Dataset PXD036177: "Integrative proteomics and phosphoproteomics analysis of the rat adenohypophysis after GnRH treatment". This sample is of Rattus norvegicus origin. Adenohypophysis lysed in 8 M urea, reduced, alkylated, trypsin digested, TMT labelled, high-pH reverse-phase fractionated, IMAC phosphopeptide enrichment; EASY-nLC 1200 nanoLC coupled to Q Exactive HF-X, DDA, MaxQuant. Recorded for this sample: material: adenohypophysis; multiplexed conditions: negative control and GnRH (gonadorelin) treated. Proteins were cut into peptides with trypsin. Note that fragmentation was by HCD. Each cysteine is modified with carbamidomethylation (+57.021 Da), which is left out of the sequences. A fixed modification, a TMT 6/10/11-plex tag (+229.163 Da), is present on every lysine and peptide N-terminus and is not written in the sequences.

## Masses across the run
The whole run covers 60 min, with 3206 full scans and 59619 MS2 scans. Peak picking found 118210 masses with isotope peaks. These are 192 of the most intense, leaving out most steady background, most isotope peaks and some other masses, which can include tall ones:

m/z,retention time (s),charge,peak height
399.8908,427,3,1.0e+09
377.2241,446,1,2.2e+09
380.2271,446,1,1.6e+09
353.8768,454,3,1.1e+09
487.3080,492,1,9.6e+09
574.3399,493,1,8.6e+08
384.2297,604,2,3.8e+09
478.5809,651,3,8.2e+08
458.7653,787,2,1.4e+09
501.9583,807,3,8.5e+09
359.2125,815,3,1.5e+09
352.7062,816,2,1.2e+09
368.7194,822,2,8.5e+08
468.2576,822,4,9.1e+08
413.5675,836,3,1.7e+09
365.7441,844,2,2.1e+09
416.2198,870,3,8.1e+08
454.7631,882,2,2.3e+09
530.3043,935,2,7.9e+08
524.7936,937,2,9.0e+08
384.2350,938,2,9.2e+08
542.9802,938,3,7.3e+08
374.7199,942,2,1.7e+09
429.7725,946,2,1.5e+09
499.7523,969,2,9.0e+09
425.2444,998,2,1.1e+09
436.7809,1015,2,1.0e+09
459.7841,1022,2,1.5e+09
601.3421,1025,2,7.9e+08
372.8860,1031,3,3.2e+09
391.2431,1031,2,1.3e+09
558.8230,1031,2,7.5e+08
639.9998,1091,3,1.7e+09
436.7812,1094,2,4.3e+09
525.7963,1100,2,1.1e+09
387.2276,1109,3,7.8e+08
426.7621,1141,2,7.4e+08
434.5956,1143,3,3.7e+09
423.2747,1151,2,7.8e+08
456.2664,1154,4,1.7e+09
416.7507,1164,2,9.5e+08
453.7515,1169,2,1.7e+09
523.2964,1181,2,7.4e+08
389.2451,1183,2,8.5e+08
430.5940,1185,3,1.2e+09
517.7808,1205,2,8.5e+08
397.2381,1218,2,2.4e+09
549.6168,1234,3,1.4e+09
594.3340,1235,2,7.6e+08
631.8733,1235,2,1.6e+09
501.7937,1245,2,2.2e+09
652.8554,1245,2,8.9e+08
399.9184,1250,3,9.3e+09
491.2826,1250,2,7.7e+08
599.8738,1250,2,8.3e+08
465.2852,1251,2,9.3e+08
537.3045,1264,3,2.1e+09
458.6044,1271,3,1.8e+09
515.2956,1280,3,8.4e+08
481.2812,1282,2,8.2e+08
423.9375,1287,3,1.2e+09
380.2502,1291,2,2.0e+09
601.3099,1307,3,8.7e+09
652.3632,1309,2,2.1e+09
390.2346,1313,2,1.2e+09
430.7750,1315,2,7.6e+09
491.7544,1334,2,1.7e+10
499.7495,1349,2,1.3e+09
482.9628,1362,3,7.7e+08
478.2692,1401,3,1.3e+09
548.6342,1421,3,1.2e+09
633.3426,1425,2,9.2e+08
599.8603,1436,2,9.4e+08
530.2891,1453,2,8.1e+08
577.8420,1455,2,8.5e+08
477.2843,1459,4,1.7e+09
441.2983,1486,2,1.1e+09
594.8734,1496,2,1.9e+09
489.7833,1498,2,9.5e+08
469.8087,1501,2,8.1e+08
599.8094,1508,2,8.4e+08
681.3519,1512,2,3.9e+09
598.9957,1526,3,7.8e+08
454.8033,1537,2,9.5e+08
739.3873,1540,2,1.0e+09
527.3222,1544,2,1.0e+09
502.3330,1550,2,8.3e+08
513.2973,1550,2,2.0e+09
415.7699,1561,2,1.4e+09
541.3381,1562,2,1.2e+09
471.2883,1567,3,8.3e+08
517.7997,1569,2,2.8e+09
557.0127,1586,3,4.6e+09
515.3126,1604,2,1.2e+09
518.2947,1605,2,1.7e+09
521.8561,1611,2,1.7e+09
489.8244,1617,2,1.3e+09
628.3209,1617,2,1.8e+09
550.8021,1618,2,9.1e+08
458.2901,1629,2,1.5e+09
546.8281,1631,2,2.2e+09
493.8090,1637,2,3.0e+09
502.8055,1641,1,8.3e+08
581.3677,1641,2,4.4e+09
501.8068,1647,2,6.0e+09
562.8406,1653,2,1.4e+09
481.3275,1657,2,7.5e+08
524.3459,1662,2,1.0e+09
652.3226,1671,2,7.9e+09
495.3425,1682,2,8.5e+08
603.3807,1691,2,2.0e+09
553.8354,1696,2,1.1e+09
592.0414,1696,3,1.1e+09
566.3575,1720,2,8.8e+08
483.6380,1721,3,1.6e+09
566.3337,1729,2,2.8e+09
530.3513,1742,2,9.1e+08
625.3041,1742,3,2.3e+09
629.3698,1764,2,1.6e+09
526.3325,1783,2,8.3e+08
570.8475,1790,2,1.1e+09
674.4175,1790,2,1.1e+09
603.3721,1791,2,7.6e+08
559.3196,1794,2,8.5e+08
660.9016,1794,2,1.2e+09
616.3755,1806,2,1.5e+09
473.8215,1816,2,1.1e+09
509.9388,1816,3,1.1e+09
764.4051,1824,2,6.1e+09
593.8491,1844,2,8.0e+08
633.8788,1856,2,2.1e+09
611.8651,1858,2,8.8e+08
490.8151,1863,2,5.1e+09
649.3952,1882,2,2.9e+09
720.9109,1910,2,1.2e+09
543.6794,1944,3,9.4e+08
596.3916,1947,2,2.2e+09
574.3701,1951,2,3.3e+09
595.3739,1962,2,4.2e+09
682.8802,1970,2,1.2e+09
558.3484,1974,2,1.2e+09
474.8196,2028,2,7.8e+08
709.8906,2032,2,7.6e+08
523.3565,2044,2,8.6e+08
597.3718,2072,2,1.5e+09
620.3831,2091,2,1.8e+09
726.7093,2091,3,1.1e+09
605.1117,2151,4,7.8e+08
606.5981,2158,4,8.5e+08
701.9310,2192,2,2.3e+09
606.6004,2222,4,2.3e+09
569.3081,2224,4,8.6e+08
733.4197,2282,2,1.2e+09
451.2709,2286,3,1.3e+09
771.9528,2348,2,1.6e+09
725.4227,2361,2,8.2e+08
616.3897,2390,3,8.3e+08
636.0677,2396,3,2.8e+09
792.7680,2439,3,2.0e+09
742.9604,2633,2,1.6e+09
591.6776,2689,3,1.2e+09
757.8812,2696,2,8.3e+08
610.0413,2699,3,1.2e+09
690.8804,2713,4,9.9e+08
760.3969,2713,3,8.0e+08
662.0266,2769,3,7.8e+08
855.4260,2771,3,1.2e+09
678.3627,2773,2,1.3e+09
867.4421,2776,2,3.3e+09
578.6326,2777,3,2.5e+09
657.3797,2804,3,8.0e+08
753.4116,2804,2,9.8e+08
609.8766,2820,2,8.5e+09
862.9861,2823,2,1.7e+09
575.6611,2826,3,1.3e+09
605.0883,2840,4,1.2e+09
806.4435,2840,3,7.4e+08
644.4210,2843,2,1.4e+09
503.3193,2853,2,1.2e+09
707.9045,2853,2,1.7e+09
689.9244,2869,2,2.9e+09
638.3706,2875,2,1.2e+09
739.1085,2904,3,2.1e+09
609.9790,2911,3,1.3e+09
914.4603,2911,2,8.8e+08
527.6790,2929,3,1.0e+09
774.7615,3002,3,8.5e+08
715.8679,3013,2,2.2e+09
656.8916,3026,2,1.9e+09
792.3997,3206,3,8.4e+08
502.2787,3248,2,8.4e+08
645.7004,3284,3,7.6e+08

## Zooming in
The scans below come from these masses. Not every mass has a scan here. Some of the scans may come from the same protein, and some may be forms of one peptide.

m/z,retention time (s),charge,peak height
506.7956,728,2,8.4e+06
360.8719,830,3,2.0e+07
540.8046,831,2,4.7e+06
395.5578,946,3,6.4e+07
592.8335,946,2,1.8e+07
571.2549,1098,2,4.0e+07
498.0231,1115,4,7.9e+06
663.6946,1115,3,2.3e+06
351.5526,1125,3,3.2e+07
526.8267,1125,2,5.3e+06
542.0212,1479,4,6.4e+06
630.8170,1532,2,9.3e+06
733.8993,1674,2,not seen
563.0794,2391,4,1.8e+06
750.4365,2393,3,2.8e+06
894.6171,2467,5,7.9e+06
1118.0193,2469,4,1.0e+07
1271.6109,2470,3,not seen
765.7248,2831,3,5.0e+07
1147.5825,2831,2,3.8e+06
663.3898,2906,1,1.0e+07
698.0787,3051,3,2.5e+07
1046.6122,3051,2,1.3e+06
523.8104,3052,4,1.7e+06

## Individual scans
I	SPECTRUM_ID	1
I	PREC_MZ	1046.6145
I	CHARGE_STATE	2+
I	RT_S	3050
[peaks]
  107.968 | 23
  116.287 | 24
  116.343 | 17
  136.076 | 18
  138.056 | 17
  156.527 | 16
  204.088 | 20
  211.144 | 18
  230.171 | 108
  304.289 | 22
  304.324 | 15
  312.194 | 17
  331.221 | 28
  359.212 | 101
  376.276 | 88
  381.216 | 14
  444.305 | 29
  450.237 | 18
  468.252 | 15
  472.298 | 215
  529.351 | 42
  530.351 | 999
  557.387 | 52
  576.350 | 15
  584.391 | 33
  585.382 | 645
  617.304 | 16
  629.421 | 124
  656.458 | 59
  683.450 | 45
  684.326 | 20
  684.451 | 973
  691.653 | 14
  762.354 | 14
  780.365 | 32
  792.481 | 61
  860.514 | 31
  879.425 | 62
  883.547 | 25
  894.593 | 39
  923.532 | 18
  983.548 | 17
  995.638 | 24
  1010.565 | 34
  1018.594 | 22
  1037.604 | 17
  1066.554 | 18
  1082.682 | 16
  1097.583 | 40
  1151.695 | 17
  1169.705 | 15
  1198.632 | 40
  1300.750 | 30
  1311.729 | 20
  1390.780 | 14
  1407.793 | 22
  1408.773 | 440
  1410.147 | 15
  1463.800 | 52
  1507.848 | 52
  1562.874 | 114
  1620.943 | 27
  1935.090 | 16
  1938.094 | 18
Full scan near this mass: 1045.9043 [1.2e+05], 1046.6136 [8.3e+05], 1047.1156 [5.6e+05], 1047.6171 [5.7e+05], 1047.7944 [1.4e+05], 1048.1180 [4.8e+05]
Rank 1: ELLVPLTSSMYVPGK - 99%
Source protein: Prefoldin subunit 5 (Pfdn5_predicted, A6KCU4)
Fragment annotation: 136.076 is imm(Y); 211.144 is int. PL; 230.171 is whole tag; 312.194 is int. PLT; 331.221 is a1; 359.212 is b1; 376.276 is y1; 444.305 is a2; 472.298 is b2; 530.351 is y3; 557.387 is a3; 585.382 is b3; 629.421 is y4; 656.458 is a4; 684.451 is b4; 792.481 is y5; 894.593 is b6; 923.532 is y6; 995.638 is b7; 1010.565 is y7; 1037.604 is precursor-H2O(2+); 1082.682 is b8; 1097.583 is y8; 1151.695 is b9-H2O; 1169.705 is b9; 1198.632 is y9; 1300.750 is b10; 1311.729 is y10; 1390.780 is y11-H2O; 1408.773 is y11; 1463.800 is b11; 1507.848 is y12; 1562.874 is b12; 1620.943 is y13

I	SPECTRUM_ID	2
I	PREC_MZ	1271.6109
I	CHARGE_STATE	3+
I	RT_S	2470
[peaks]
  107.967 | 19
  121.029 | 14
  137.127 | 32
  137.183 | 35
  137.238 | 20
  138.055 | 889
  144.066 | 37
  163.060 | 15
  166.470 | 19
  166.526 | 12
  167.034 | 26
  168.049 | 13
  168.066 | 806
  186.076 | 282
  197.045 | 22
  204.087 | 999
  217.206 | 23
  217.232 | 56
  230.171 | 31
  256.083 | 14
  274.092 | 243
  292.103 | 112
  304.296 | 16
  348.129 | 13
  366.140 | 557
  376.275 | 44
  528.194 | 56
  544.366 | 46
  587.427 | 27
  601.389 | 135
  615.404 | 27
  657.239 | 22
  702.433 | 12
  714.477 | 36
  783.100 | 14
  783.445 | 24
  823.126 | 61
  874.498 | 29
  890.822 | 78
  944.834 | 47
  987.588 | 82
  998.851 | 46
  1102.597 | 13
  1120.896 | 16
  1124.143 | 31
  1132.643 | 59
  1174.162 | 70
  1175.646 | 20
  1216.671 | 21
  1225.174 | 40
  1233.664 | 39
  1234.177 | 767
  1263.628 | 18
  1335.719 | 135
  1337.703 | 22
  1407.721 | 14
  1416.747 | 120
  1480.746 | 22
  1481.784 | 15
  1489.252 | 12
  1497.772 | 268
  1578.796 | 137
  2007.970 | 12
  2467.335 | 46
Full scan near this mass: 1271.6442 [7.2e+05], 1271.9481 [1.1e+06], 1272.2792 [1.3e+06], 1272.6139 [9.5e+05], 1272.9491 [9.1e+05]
Rank 1: KN(HexNAc3Hex4NeuAc1)STLCDLCIGPAK - 90%
Source protein: Serotransferrin (Tf, P12346)
Fragment annotation: 138.055 is HexNAc fragment oxonium; 144.066 is HexNAc fragment oxonium; 168.066 is HexNAc-2H2O oxonium; 186.076 is HexNAc-H2O oxonium; 204.087 is HexNAc oxonium; 230.171 is whole tag; 274.092 is NeuAc-H2O oxonium; 292.103 is NeuAc oxonium; 366.140 is HexHexNAc oxonium; 376.275 is y1; 528.194 is Hex2HexNAc oxonium; 544.366 is y3; 587.427 is b1; 601.389 is y4; 657.239 is HexHexNAcNeuAc oxonium; 714.477 is y5; 823.126 is Y1(3+); 874.498 is y6; 890.822 is Y2(3+); 944.834 is Y3(3+); 987.588 is y7; 998.851 is Y4(3+); 1102.597 is y8; 1132.643 is Y0(2+); 1234.177 is Y1(2+); 1335.719 is Y2(2+); 1416.747 is Y3(2+); 1497.772 is Y4(2+); 1578.796 is Y5(2+); 2467.335 is Y1

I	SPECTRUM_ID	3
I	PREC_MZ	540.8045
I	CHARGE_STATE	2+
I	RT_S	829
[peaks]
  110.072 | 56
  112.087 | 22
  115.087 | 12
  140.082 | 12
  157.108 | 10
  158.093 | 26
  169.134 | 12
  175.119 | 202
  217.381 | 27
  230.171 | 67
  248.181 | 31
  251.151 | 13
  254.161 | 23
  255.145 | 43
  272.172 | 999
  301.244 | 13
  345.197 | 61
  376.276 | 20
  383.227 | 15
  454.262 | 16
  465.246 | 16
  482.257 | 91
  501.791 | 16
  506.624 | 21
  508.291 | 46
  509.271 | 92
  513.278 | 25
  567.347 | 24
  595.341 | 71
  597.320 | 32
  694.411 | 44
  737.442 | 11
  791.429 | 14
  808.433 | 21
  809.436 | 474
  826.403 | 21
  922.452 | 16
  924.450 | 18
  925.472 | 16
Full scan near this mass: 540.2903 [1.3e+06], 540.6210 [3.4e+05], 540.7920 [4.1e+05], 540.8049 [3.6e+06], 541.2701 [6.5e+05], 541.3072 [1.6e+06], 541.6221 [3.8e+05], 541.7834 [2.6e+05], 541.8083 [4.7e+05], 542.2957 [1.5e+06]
Rank 1: DHIVDPR - 98%
Source protein: Neurofascin (Nfasc, P97685)
Fragment annotation: 110.072 is imm(H); 112.087 is imm(R-NH3); 157.108 is y1-H2O; 158.093 is y1-NH3; 175.119 is y1; 230.171 is whole tag; 251.151 is int. HI; 254.161 is y2-H2O; 255.145 is y2-NH3; 272.172 is y2; 345.197 is b1; 454.262 is a2; 465.246 is int. HIVD; 482.257 is b2; 567.347 is a3; 595.341 is b3; 694.411 is b4; 791.429 is b5-H2O; 809.436 is b5

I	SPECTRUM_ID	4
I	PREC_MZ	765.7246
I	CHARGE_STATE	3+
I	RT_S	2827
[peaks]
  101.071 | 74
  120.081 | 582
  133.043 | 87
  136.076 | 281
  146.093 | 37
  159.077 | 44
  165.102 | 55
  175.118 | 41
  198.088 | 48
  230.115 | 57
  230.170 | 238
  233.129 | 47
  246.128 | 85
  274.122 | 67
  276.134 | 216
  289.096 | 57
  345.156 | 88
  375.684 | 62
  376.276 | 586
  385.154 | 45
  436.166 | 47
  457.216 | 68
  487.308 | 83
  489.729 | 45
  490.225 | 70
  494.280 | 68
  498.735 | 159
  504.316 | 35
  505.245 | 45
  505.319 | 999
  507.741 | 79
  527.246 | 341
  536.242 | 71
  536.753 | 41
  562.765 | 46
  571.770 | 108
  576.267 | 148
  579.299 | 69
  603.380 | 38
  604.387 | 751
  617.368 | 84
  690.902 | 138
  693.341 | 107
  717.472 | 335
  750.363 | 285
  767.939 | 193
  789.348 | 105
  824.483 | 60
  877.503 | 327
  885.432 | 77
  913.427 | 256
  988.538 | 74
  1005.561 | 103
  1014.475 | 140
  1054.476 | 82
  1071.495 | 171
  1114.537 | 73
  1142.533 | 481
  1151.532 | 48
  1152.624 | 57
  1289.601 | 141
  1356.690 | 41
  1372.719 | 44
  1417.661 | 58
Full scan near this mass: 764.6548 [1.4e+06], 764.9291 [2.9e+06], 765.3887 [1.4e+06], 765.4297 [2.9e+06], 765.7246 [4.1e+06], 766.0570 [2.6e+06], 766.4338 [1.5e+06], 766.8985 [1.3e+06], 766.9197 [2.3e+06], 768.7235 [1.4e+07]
Rank 1: EGYNGYTGAFQCLVEK at M+1 - 99%
Source protein: Serotransferrin (Tf, P12346)
Fragment annotation: 101.071 is imm(Q); 120.081 is imm(F); 133.043 is imm(C(cam)); 136.076 is imm(Y); 159.077 is int. TG; 230.115 is int. TGA; 230.170 is whole tag; 246.128 is int. CL-CO; 274.122 is int. CL; 276.134 is int. FQ; 289.096 is int. QC; 376.276 is y1; 436.166 is int. FQC; 487.308 is y2-H2O; 494.280 is y6-H2O(2+); 505.319 is y2; 579.299 is b3; 604.387 is y3; 693.341 is b4; 717.472 is y4; 750.363 is b5; 877.503 is y5; 885.432 is a6; 913.427 is b6; 988.538 is y6-NH3; 1005.561 is y6; 1014.475 is b7; 1054.476 is b8-NH3; 1071.495 is b8; 1114.537 is a9; 1142.533 is b9; 1152.624 is y7; 1289.601 is b10; 1417.661 is b11

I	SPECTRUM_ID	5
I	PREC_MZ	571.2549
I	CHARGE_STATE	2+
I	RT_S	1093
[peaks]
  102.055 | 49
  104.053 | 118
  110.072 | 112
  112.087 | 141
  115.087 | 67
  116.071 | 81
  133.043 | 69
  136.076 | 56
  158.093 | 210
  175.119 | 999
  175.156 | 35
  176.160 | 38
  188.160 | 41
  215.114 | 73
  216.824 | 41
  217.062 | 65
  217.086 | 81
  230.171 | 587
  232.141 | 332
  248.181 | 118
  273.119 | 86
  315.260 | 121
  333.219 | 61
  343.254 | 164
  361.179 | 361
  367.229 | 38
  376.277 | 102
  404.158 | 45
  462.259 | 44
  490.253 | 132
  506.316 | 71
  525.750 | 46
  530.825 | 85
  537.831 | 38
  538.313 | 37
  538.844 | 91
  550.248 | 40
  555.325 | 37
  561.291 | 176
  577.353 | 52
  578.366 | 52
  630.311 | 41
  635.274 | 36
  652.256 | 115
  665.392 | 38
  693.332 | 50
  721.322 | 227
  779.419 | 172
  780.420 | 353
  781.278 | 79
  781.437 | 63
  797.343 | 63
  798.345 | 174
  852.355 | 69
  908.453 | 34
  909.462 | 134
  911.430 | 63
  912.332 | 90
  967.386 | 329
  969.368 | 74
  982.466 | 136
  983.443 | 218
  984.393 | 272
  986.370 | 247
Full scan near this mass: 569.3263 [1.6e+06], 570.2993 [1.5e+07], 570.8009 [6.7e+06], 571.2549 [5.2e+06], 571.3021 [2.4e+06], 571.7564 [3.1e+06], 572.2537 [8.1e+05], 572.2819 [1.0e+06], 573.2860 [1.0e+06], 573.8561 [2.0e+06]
Rank 1: MEACMDR - 95%
Source protein: Guanine nucleotide-binding protein subunit gamma (Gng4, A0A8I6AF64)
Fragment annotation: 102.055 is imm(E); 104.053 is imm(M); 112.087 is imm(R-NH3); 133.043 is imm(C(cam)); 158.093 is y1-NH3; 175.119 is y1; 230.171 is whole tag; 273.119 is y2-NH3; 333.219 is a1; 404.158 is y3-NH3; 462.259 is a2; 490.253 is b2; 561.291 is b3; 652.256 is y5; 693.332 is a4; 721.322 is b4; 852.355 is b5; 967.386 is b6

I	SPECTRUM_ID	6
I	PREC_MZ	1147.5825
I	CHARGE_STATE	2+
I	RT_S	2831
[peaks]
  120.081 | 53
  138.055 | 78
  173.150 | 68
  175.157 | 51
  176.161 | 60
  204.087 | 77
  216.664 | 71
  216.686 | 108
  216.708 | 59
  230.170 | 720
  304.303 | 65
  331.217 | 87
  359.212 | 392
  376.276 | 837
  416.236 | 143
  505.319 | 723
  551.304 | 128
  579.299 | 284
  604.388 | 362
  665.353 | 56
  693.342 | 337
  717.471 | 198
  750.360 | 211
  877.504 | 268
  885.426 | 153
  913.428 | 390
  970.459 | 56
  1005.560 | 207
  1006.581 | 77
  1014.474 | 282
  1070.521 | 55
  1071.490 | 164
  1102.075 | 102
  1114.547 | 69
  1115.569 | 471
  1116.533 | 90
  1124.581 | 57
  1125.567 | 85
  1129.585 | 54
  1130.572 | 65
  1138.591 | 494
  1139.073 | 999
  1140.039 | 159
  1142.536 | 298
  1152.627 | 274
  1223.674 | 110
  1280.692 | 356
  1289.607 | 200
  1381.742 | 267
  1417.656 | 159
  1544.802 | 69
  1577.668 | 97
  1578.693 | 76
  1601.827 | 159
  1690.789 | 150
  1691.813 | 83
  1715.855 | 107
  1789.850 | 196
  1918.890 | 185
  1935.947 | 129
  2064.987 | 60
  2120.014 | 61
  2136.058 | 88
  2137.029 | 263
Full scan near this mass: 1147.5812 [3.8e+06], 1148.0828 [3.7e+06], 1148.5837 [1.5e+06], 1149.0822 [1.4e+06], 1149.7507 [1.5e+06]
Rank 1: EGYNGYTGAFQCLVEK - 99%
Source protein: Serotransferrin (Tf, P12346)
Fragment annotation: 120.081 is imm(F); 230.170 is whole tag; 331.217 is a1; 359.212 is b1; 376.276 is y1; 416.236 is b2; 505.319 is y2; 551.304 is a3; 579.299 is b3; 604.388 is y3; 693.342 is b4; 717.471 is y4; 750.360 is b5; 877.504 is y5; 885.426 is a6; 913.428 is b6; 1005.560 is y6; 1014.474 is b7; 1071.490 is b8; 1138.591 is precursor-H2O(2+); 1139.073 is precursor-NH3(2+); 1142.536 is b9; 1152.627 is y7; 1223.674 is y8; 1280.692 is y9; 1289.607 is b10; 1381.742 is y10; 1417.656 is b11; 1544.802 is y11; 1577.668 is b12; 1601.827 is y12; 1690.789 is b13; 1715.855 is y13; 1789.850 is b14; 1918.890 is b15; 1935.947 is y15

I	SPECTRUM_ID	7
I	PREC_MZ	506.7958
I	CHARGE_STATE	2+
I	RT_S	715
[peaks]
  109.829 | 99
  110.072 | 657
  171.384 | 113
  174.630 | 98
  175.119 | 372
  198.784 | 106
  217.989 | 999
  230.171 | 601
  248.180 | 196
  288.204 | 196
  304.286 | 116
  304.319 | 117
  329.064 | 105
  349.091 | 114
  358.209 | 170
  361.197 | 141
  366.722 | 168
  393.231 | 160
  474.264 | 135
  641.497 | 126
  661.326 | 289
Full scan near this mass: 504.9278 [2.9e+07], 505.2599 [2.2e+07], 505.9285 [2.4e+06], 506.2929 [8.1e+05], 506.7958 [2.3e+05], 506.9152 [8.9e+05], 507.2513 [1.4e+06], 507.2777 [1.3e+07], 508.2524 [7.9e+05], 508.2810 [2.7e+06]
Rank 1: no confident match

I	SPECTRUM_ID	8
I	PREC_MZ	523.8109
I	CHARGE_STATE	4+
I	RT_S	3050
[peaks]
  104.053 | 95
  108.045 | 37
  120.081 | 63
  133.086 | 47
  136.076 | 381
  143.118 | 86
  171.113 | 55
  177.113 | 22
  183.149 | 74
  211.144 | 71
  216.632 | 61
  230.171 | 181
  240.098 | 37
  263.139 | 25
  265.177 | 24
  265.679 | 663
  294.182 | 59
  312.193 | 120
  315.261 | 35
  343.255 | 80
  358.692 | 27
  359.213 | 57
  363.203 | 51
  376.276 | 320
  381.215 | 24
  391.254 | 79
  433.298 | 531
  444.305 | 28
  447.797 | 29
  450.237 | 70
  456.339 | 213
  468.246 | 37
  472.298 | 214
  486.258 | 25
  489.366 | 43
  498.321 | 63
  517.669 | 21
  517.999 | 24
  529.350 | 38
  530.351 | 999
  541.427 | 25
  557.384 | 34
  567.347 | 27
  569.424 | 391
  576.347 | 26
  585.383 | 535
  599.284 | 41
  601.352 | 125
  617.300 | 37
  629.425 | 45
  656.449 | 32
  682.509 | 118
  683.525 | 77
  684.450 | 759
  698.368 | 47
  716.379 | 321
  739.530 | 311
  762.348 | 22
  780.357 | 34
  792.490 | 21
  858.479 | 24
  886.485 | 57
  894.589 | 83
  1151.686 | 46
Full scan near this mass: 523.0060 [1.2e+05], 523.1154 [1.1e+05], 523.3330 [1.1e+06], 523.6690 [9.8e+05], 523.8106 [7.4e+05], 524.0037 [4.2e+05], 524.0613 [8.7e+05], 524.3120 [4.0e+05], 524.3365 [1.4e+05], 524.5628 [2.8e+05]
Same neutral mass as scan 1, in a different charge state and at about the same time. The peaks in common include scan 1's b2, b3, b4, b6, y1, y3, y4 and y5.
Rank 1: ELLVPLTSSMYVPGK - 99%
Source protein: Prefoldin subunit 5 (Pfdn5_predicted, A6KCU4)
Fragment annotation: 104.053 is imm(M); 136.076 is imm(Y); 183.149 is int. PL-CO; 211.144 is int. PL; 230.171 is whole tag; 263.139 is int. YV; 265.679 is y3(2+); 294.182 is int. PLT-H2O; 312.193 is int. PLT; 359.213 is b1; 376.276 is y1; 433.298 is y2; 444.305 is a2; 472.298 is b2; 486.258 is int. PLTSS; 530.351 is y3; 557.384 is a3; 585.383 is b3; 617.300 is int. PLTSSM; 629.425 is y4; 684.450 is b4; 792.490 is y5; 894.589 is b6; 1151.686 is b9-H2O

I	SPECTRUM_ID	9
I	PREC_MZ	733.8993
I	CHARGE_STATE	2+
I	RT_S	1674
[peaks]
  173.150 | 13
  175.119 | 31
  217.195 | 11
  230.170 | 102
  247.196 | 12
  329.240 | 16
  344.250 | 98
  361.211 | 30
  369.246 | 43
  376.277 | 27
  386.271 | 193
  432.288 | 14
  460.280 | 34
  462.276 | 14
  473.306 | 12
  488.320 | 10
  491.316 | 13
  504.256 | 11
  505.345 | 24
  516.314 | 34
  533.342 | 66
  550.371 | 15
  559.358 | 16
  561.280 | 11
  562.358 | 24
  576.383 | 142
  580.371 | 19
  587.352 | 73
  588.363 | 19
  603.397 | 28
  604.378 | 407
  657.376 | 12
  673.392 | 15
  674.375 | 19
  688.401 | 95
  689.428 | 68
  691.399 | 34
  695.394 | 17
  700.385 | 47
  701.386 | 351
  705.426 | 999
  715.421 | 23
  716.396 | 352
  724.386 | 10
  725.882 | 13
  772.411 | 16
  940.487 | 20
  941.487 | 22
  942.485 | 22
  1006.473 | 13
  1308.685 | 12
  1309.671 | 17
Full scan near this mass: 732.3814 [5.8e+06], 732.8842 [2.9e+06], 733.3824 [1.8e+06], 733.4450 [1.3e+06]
Rank 1: VQAEN(deam)DFGK - 55%
Source protein: Neurofascin (Nfasc, P97685), if the peptide is right
Fragment annotation: 230.170 is whole tag; 329.240 is b1; 376.277 is y1; 561.280 is y8-NH3(2+); 562.358 is y3-H2O; 580.371 is y3; 657.376 is b4; 695.394 is y4; 772.411 is b5

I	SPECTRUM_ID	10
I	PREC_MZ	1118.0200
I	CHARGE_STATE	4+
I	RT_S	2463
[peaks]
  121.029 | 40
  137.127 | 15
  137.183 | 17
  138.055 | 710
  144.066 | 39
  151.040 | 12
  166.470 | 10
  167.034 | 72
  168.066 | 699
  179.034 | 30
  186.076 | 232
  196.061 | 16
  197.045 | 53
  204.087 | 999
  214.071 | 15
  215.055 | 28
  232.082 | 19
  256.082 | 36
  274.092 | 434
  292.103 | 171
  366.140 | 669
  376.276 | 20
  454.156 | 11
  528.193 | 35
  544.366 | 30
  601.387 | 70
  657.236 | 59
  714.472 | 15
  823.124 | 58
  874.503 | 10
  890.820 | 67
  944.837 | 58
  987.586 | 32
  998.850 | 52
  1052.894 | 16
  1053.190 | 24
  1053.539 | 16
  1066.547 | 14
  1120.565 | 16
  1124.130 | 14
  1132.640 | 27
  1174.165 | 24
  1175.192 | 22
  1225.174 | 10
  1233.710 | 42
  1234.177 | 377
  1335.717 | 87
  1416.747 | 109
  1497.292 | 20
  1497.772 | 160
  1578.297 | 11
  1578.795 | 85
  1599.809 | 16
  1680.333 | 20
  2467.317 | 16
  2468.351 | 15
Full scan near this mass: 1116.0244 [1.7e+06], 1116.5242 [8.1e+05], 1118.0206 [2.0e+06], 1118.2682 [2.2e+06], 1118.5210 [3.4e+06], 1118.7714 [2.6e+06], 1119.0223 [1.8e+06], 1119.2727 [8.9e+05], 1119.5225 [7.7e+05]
Rank 1: KN(HexNAc4Hex5NeuAc2)STLCDLCIGPAK - 90%
Source protein: Serotransferrin (Tf, P12346)
Fragment annotation: 138.055 is HexNAc fragment oxonium; 144.066 is HexNAc fragment oxonium; 168.066 is HexNAc-2H2O oxonium; 186.076 is HexNAc-H2O oxonium; 204.087 is HexNAc oxonium; 274.092 is NeuAc-H2O oxonium; 292.103 is NeuAc oxonium; 366.140 is HexHexNAc oxonium; 376.276 is y1; 528.193 is Hex2HexNAc oxonium; 544.366 is y3; 601.387 is y4; 657.236 is HexHexNAcNeuAc oxonium; 714.472 is y5; 823.124 is Y1(3+); 874.503 is y6; 890.820 is Y2(3+); 944.837 is Y3(3+); 987.586 is y7; 998.850 is Y4(3+); 1132.640 is Y0(2+); 1234.177 is Y1(2+); 1335.717 is Y2(2+); 1416.747 is Y3(2+); 1497.772 is Y4(2+); 1578.795 is Y5(2+)

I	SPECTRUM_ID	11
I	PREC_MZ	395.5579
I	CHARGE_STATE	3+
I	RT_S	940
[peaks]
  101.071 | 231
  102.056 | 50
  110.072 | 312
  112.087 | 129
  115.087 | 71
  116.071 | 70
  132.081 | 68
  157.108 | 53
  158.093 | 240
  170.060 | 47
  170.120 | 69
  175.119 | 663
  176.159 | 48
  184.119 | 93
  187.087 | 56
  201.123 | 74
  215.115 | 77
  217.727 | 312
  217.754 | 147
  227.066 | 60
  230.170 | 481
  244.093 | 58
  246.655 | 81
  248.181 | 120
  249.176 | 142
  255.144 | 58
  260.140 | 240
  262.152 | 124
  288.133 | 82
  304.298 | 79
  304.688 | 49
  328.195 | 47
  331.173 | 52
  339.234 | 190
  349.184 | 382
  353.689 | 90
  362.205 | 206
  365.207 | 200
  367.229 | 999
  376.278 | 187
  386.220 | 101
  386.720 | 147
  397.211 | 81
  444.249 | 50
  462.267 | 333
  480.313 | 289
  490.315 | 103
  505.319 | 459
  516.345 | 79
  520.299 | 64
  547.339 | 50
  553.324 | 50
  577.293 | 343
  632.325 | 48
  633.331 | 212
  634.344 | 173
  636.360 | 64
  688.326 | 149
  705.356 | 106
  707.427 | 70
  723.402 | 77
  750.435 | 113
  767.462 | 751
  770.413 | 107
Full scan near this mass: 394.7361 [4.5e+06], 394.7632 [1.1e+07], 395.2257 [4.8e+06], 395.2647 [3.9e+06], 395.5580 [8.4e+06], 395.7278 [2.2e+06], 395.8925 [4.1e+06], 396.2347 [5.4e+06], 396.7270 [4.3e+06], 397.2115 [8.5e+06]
Rank 1: HLQDLSSR - 90%; or HIQDLSSR - 5%
The I/L forms fit the peaks equally well.
Source protein: Alpha-2-macroglobulin receptor-associated protein (Lrpap1, Q99068)
Fragment annotation (best match): 101.071 is imm(Q); 110.072 is imm(H); 112.087 is imm(R-NH3); 157.108 is y1-H2O; 158.093 is y1-NH3; 175.119 is y1; 184.119 is b1(2+); 201.123 is int. LS; 230.170 is whole tag; 244.093 is int. QD; 262.152 is y2; 304.688 is b3(2+); 331.173 is y3-H2O; 339.234 is a1; 349.184 is y3; 353.689 is b4-NH3(2+); 362.205 is b4(2+); 367.229 is b1; 462.267 is y4; 480.313 is b2; 577.293 is y5; 688.326 is y6-NH3; 705.356 is y6; 723.402 is b4

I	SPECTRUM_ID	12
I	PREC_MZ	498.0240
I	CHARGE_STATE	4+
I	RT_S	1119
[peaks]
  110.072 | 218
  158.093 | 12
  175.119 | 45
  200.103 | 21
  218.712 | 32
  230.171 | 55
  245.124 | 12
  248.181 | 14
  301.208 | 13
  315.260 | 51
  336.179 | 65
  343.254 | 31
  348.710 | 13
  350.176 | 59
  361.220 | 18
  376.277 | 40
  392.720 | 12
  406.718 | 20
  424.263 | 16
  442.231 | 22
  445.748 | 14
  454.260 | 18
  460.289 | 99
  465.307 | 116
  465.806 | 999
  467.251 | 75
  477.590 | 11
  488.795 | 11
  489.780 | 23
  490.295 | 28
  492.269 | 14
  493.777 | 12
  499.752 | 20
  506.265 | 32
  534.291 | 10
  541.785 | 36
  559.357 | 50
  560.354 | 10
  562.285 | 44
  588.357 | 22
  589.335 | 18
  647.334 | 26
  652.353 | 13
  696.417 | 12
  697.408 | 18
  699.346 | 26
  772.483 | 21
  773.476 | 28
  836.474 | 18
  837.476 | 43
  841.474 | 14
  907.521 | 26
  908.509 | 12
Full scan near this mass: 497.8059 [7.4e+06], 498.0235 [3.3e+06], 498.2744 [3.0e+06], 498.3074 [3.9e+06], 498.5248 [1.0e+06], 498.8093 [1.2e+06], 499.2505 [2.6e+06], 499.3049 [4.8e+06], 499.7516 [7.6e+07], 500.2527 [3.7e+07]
Rank 1: ATCHLAQAPNHVVVSR - 99%
Source protein: Serotransferrin (Tf, P12346)
Fragment annotation: 110.072 is imm(H); 158.093 is y1-NH3; 175.119 is y1; 230.171 is whole tag; 245.124 is y2-NH3; 301.208 is b1; 348.710 is y6(2+); 350.176 is b4(2+); 361.220 is y3; 406.718 is b5(2+); 445.748 is y8-NH3(2+); 454.260 is y8(2+); 460.289 is y4; 489.780 is y9(2+); 506.265 is b7(2+); 534.291 is a3; 541.785 is b8(2+); 559.357 is y5; 562.285 is b3; 647.334 is b10(2+); 696.417 is y6; 699.346 is b4; 907.521 is y8

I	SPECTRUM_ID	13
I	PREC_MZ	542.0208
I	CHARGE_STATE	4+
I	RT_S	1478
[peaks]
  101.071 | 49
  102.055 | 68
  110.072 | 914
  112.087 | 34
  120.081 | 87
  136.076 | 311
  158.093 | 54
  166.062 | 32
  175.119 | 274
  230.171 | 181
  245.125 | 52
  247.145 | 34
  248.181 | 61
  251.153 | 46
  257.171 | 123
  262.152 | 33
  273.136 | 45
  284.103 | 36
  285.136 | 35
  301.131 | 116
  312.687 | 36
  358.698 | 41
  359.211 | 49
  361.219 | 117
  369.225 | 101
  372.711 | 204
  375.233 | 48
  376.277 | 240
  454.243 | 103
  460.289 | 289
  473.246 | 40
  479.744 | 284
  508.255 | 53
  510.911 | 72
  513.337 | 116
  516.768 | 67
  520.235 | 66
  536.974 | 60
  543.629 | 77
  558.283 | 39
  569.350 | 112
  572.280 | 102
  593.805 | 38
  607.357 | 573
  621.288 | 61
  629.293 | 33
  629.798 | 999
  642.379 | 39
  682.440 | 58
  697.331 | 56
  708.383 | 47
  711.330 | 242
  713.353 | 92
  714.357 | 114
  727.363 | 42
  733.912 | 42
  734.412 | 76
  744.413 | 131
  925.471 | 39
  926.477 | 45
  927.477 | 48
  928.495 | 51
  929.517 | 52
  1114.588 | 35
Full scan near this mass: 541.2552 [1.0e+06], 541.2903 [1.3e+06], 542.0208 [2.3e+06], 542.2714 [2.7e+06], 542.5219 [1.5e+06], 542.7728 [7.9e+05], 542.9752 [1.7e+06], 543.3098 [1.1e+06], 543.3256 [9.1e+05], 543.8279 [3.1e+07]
Rank 1: RDNEVDGQDYHFVVSR - 99%
Source protein: Disks large homolog 3 (Dlg3, Q62936)
Fragment annotation: 101.071 is imm(Q); 102.055 is imm(E); 110.072 is imm(H); 112.087 is imm(R-NH3); 120.081 is imm(F); 136.076 is imm(Y); 158.093 is y1-NH3; 175.119 is y1; 230.171 is whole tag; 245.125 is y2-NH3; 247.145 is int. FV; 251.153 is b2(2+); 262.152 is y2; 273.136 is int. YH-CO; 285.136 is int. HF; 301.131 is int. YH; 361.219 is y3; 372.711 is y6(2+); 454.243 is y7(2+); 460.289 is y4; 479.744 is b6(2+); 508.255 is b7(2+); 572.280 is b8(2+); 607.357 is y5; 621.288 is b9-NH3(2+); 629.798 is b9(2+); 711.330 is b10(2+); 727.363 is b4-NH3; 744.413 is y6

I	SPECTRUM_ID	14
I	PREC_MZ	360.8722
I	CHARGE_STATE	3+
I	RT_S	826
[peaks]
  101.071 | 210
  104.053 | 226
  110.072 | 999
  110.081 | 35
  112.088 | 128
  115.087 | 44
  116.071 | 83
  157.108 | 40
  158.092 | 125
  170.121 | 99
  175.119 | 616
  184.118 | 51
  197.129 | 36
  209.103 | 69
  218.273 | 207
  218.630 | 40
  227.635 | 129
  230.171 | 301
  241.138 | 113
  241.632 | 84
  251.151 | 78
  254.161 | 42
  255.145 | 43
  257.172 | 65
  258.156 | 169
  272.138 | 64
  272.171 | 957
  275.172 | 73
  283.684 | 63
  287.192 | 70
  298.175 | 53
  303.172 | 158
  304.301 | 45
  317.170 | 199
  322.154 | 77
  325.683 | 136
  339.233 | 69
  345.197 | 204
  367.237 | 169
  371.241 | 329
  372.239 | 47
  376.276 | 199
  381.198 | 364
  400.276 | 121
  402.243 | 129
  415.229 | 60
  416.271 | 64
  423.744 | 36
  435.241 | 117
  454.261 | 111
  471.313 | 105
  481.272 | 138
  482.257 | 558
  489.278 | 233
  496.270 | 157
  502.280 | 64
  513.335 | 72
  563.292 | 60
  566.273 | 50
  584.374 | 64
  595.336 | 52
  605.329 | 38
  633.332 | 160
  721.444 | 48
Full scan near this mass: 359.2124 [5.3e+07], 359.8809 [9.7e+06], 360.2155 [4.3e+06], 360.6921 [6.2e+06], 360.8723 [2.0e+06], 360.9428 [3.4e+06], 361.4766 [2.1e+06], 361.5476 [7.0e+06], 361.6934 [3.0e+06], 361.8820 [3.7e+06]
Same neutral mass as scan 3, at another charge and at about the same time. Recurring here: scan 3's b1, b2, b3, y1 and y2.
Rank 1: DHIVDPR - 85%
Source protein: Neurofascin (Nfasc, P97685)
Fragment annotation: 110.072 is imm(H); 112.088 is imm(R-NH3); 157.108 is y1-H2O; 158.092 is y1-NH3; 175.119 is y1; 230.171 is whole tag; 241.632 is b2(2+); 254.161 is y2-H2O; 255.145 is y2-NH3; 272.171 is y2; 298.175 is b3(2+); 345.197 is b1; 454.261 is a2; 482.257 is b2; 595.336 is b3

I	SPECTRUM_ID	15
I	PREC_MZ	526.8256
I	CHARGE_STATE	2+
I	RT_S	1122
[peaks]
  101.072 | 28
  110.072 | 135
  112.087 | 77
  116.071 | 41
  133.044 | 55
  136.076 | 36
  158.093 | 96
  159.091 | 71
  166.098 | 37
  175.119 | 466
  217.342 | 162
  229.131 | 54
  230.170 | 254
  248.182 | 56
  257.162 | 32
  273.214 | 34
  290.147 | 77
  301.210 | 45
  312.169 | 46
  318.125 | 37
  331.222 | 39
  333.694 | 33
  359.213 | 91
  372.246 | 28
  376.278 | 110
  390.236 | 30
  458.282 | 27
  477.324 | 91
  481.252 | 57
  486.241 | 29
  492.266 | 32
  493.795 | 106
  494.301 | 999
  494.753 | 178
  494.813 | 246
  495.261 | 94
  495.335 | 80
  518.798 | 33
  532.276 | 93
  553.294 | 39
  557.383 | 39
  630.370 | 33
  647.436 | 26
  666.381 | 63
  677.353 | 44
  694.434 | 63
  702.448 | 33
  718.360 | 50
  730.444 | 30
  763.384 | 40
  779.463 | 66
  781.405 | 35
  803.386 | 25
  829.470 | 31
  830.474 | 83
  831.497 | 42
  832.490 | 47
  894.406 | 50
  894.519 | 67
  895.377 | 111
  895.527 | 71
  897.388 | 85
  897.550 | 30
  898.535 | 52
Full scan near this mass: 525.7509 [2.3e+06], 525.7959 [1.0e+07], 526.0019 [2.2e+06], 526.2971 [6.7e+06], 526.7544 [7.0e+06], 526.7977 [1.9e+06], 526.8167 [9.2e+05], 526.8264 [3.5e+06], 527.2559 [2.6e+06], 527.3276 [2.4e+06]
Rank 1: EHGLLVR - 98%
Source protein: HBS1-like protein (Hbs1l, Q6AXM7)
Fragment annotation: 110.072 is imm(H); 112.087 is imm(R-NH3); 158.093 is y1-NH3; 175.119 is y1; 230.170 is whole tag; 257.162 is y2-NH3; 331.222 is a1; 333.694 is b4(2+); 359.213 is b1; 390.236 is b5(2+); 553.294 is b3; 557.383 is y5; 666.381 is b4; 694.434 is y6; 779.463 is b5

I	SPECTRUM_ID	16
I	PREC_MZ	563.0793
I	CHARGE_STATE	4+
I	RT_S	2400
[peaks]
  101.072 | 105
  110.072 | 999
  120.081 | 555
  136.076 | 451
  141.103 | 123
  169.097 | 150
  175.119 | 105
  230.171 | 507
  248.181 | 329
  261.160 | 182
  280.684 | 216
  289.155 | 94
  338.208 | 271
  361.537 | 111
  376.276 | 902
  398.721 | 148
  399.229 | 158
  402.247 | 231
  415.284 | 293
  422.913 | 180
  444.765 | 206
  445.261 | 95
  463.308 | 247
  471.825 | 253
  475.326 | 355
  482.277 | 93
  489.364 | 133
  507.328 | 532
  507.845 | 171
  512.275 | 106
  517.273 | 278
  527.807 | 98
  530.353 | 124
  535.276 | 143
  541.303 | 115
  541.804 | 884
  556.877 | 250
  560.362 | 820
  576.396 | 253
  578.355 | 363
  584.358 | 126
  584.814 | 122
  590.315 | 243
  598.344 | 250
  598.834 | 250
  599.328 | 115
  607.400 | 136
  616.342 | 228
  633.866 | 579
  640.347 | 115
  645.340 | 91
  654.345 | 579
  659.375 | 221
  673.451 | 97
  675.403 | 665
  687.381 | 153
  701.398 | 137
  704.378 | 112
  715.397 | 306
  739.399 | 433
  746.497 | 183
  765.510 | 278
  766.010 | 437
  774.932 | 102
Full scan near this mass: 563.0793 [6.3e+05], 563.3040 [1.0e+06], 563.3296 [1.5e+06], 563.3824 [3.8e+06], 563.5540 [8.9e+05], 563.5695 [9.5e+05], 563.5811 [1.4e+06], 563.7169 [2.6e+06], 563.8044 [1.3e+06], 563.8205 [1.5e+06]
Rank 1: LVTPHGESEQIGVIPSK - 99%
Source protein: Disks large homolog 3 (Dlg3, Q62936)
Fragment annotation: 101.072 is imm(Q); 110.072 is imm(H); 230.171 is whole tag; 280.684 is y3(2+); 376.276 is y1; 463.308 is y2; 482.277 is b7(2+); 560.362 is y3; 590.315 is b9(2+); 645.340 is b10-H2O(2+); 654.345 is b10(2+); 673.451 is y4; 739.399 is b12(2+)

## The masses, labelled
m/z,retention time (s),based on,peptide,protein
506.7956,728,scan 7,unassigned,-
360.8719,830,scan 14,DHIVDPR,Nfasc
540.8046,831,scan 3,DHIVDPR,Nfasc
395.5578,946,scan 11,HLQDLSSR,Lrpap1
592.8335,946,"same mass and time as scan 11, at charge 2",HLQDLSSR,Lrpap1
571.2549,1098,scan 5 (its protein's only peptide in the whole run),MEACMDR,Gng4 (rests on one peptide)
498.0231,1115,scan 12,ATCHLAQAPNHVVVSR,Tf
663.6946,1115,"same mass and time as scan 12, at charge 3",ATCHLAQAPNHVVVSR,Tf
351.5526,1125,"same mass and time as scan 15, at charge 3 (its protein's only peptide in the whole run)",EHGLLVR,Hbs1l (rests on one peptide)
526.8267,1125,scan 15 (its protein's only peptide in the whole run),EHGLLVR,Hbs1l (rests on one peptide)
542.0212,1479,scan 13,RDNEVDGQDYHFVVSR,Dlg3
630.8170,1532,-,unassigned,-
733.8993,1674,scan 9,VQAEN(deam)DFGK (uncertain),"Nfasc, if the peptide is right"
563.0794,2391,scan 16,LVTPHGESEQIGVIPSK,Dlg3
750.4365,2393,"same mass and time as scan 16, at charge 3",LVTPHGESEQIGVIPSK,Dlg3
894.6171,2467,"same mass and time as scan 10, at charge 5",KN(HexNAc4Hex5NeuAc2)STLCDLCIGPAK,Tf
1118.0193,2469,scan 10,KN(HexNAc4Hex5NeuAc2)STLCDLCIGPAK,Tf
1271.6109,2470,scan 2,KN(HexNAc3Hex4NeuAc1)STLCDLCIGPAK,Tf
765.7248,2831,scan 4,EGYNGYTGAFQCLVEK at M+1,Tf
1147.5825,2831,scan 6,EGYNGYTGAFQCLVEK,Tf
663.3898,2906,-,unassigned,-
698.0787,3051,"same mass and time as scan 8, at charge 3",ELLVPLTSSMYVPGK,Prefoldin subunit 5 (A6KCU4)
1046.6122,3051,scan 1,ELLVPLTSSMYVPGK,Prefoldin subunit 5 (A6KCU4)
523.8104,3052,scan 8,ELLVPLTSSMYVPGK,Prefoldin subunit 5 (A6KCU4)

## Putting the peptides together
- Scans 2, 4, 6, 10 and 12: 3 peptides of Serotransferrin (Tf, P12346). These scans cover residues 511-524, 531-546 and 594-609 of its 698 residues.
- Scans 13 and 16: 2 peptides of Disks large homolog 3 (Dlg3, Q62936). These scans cover residues 566-582 and 696-711 of its 849 residues.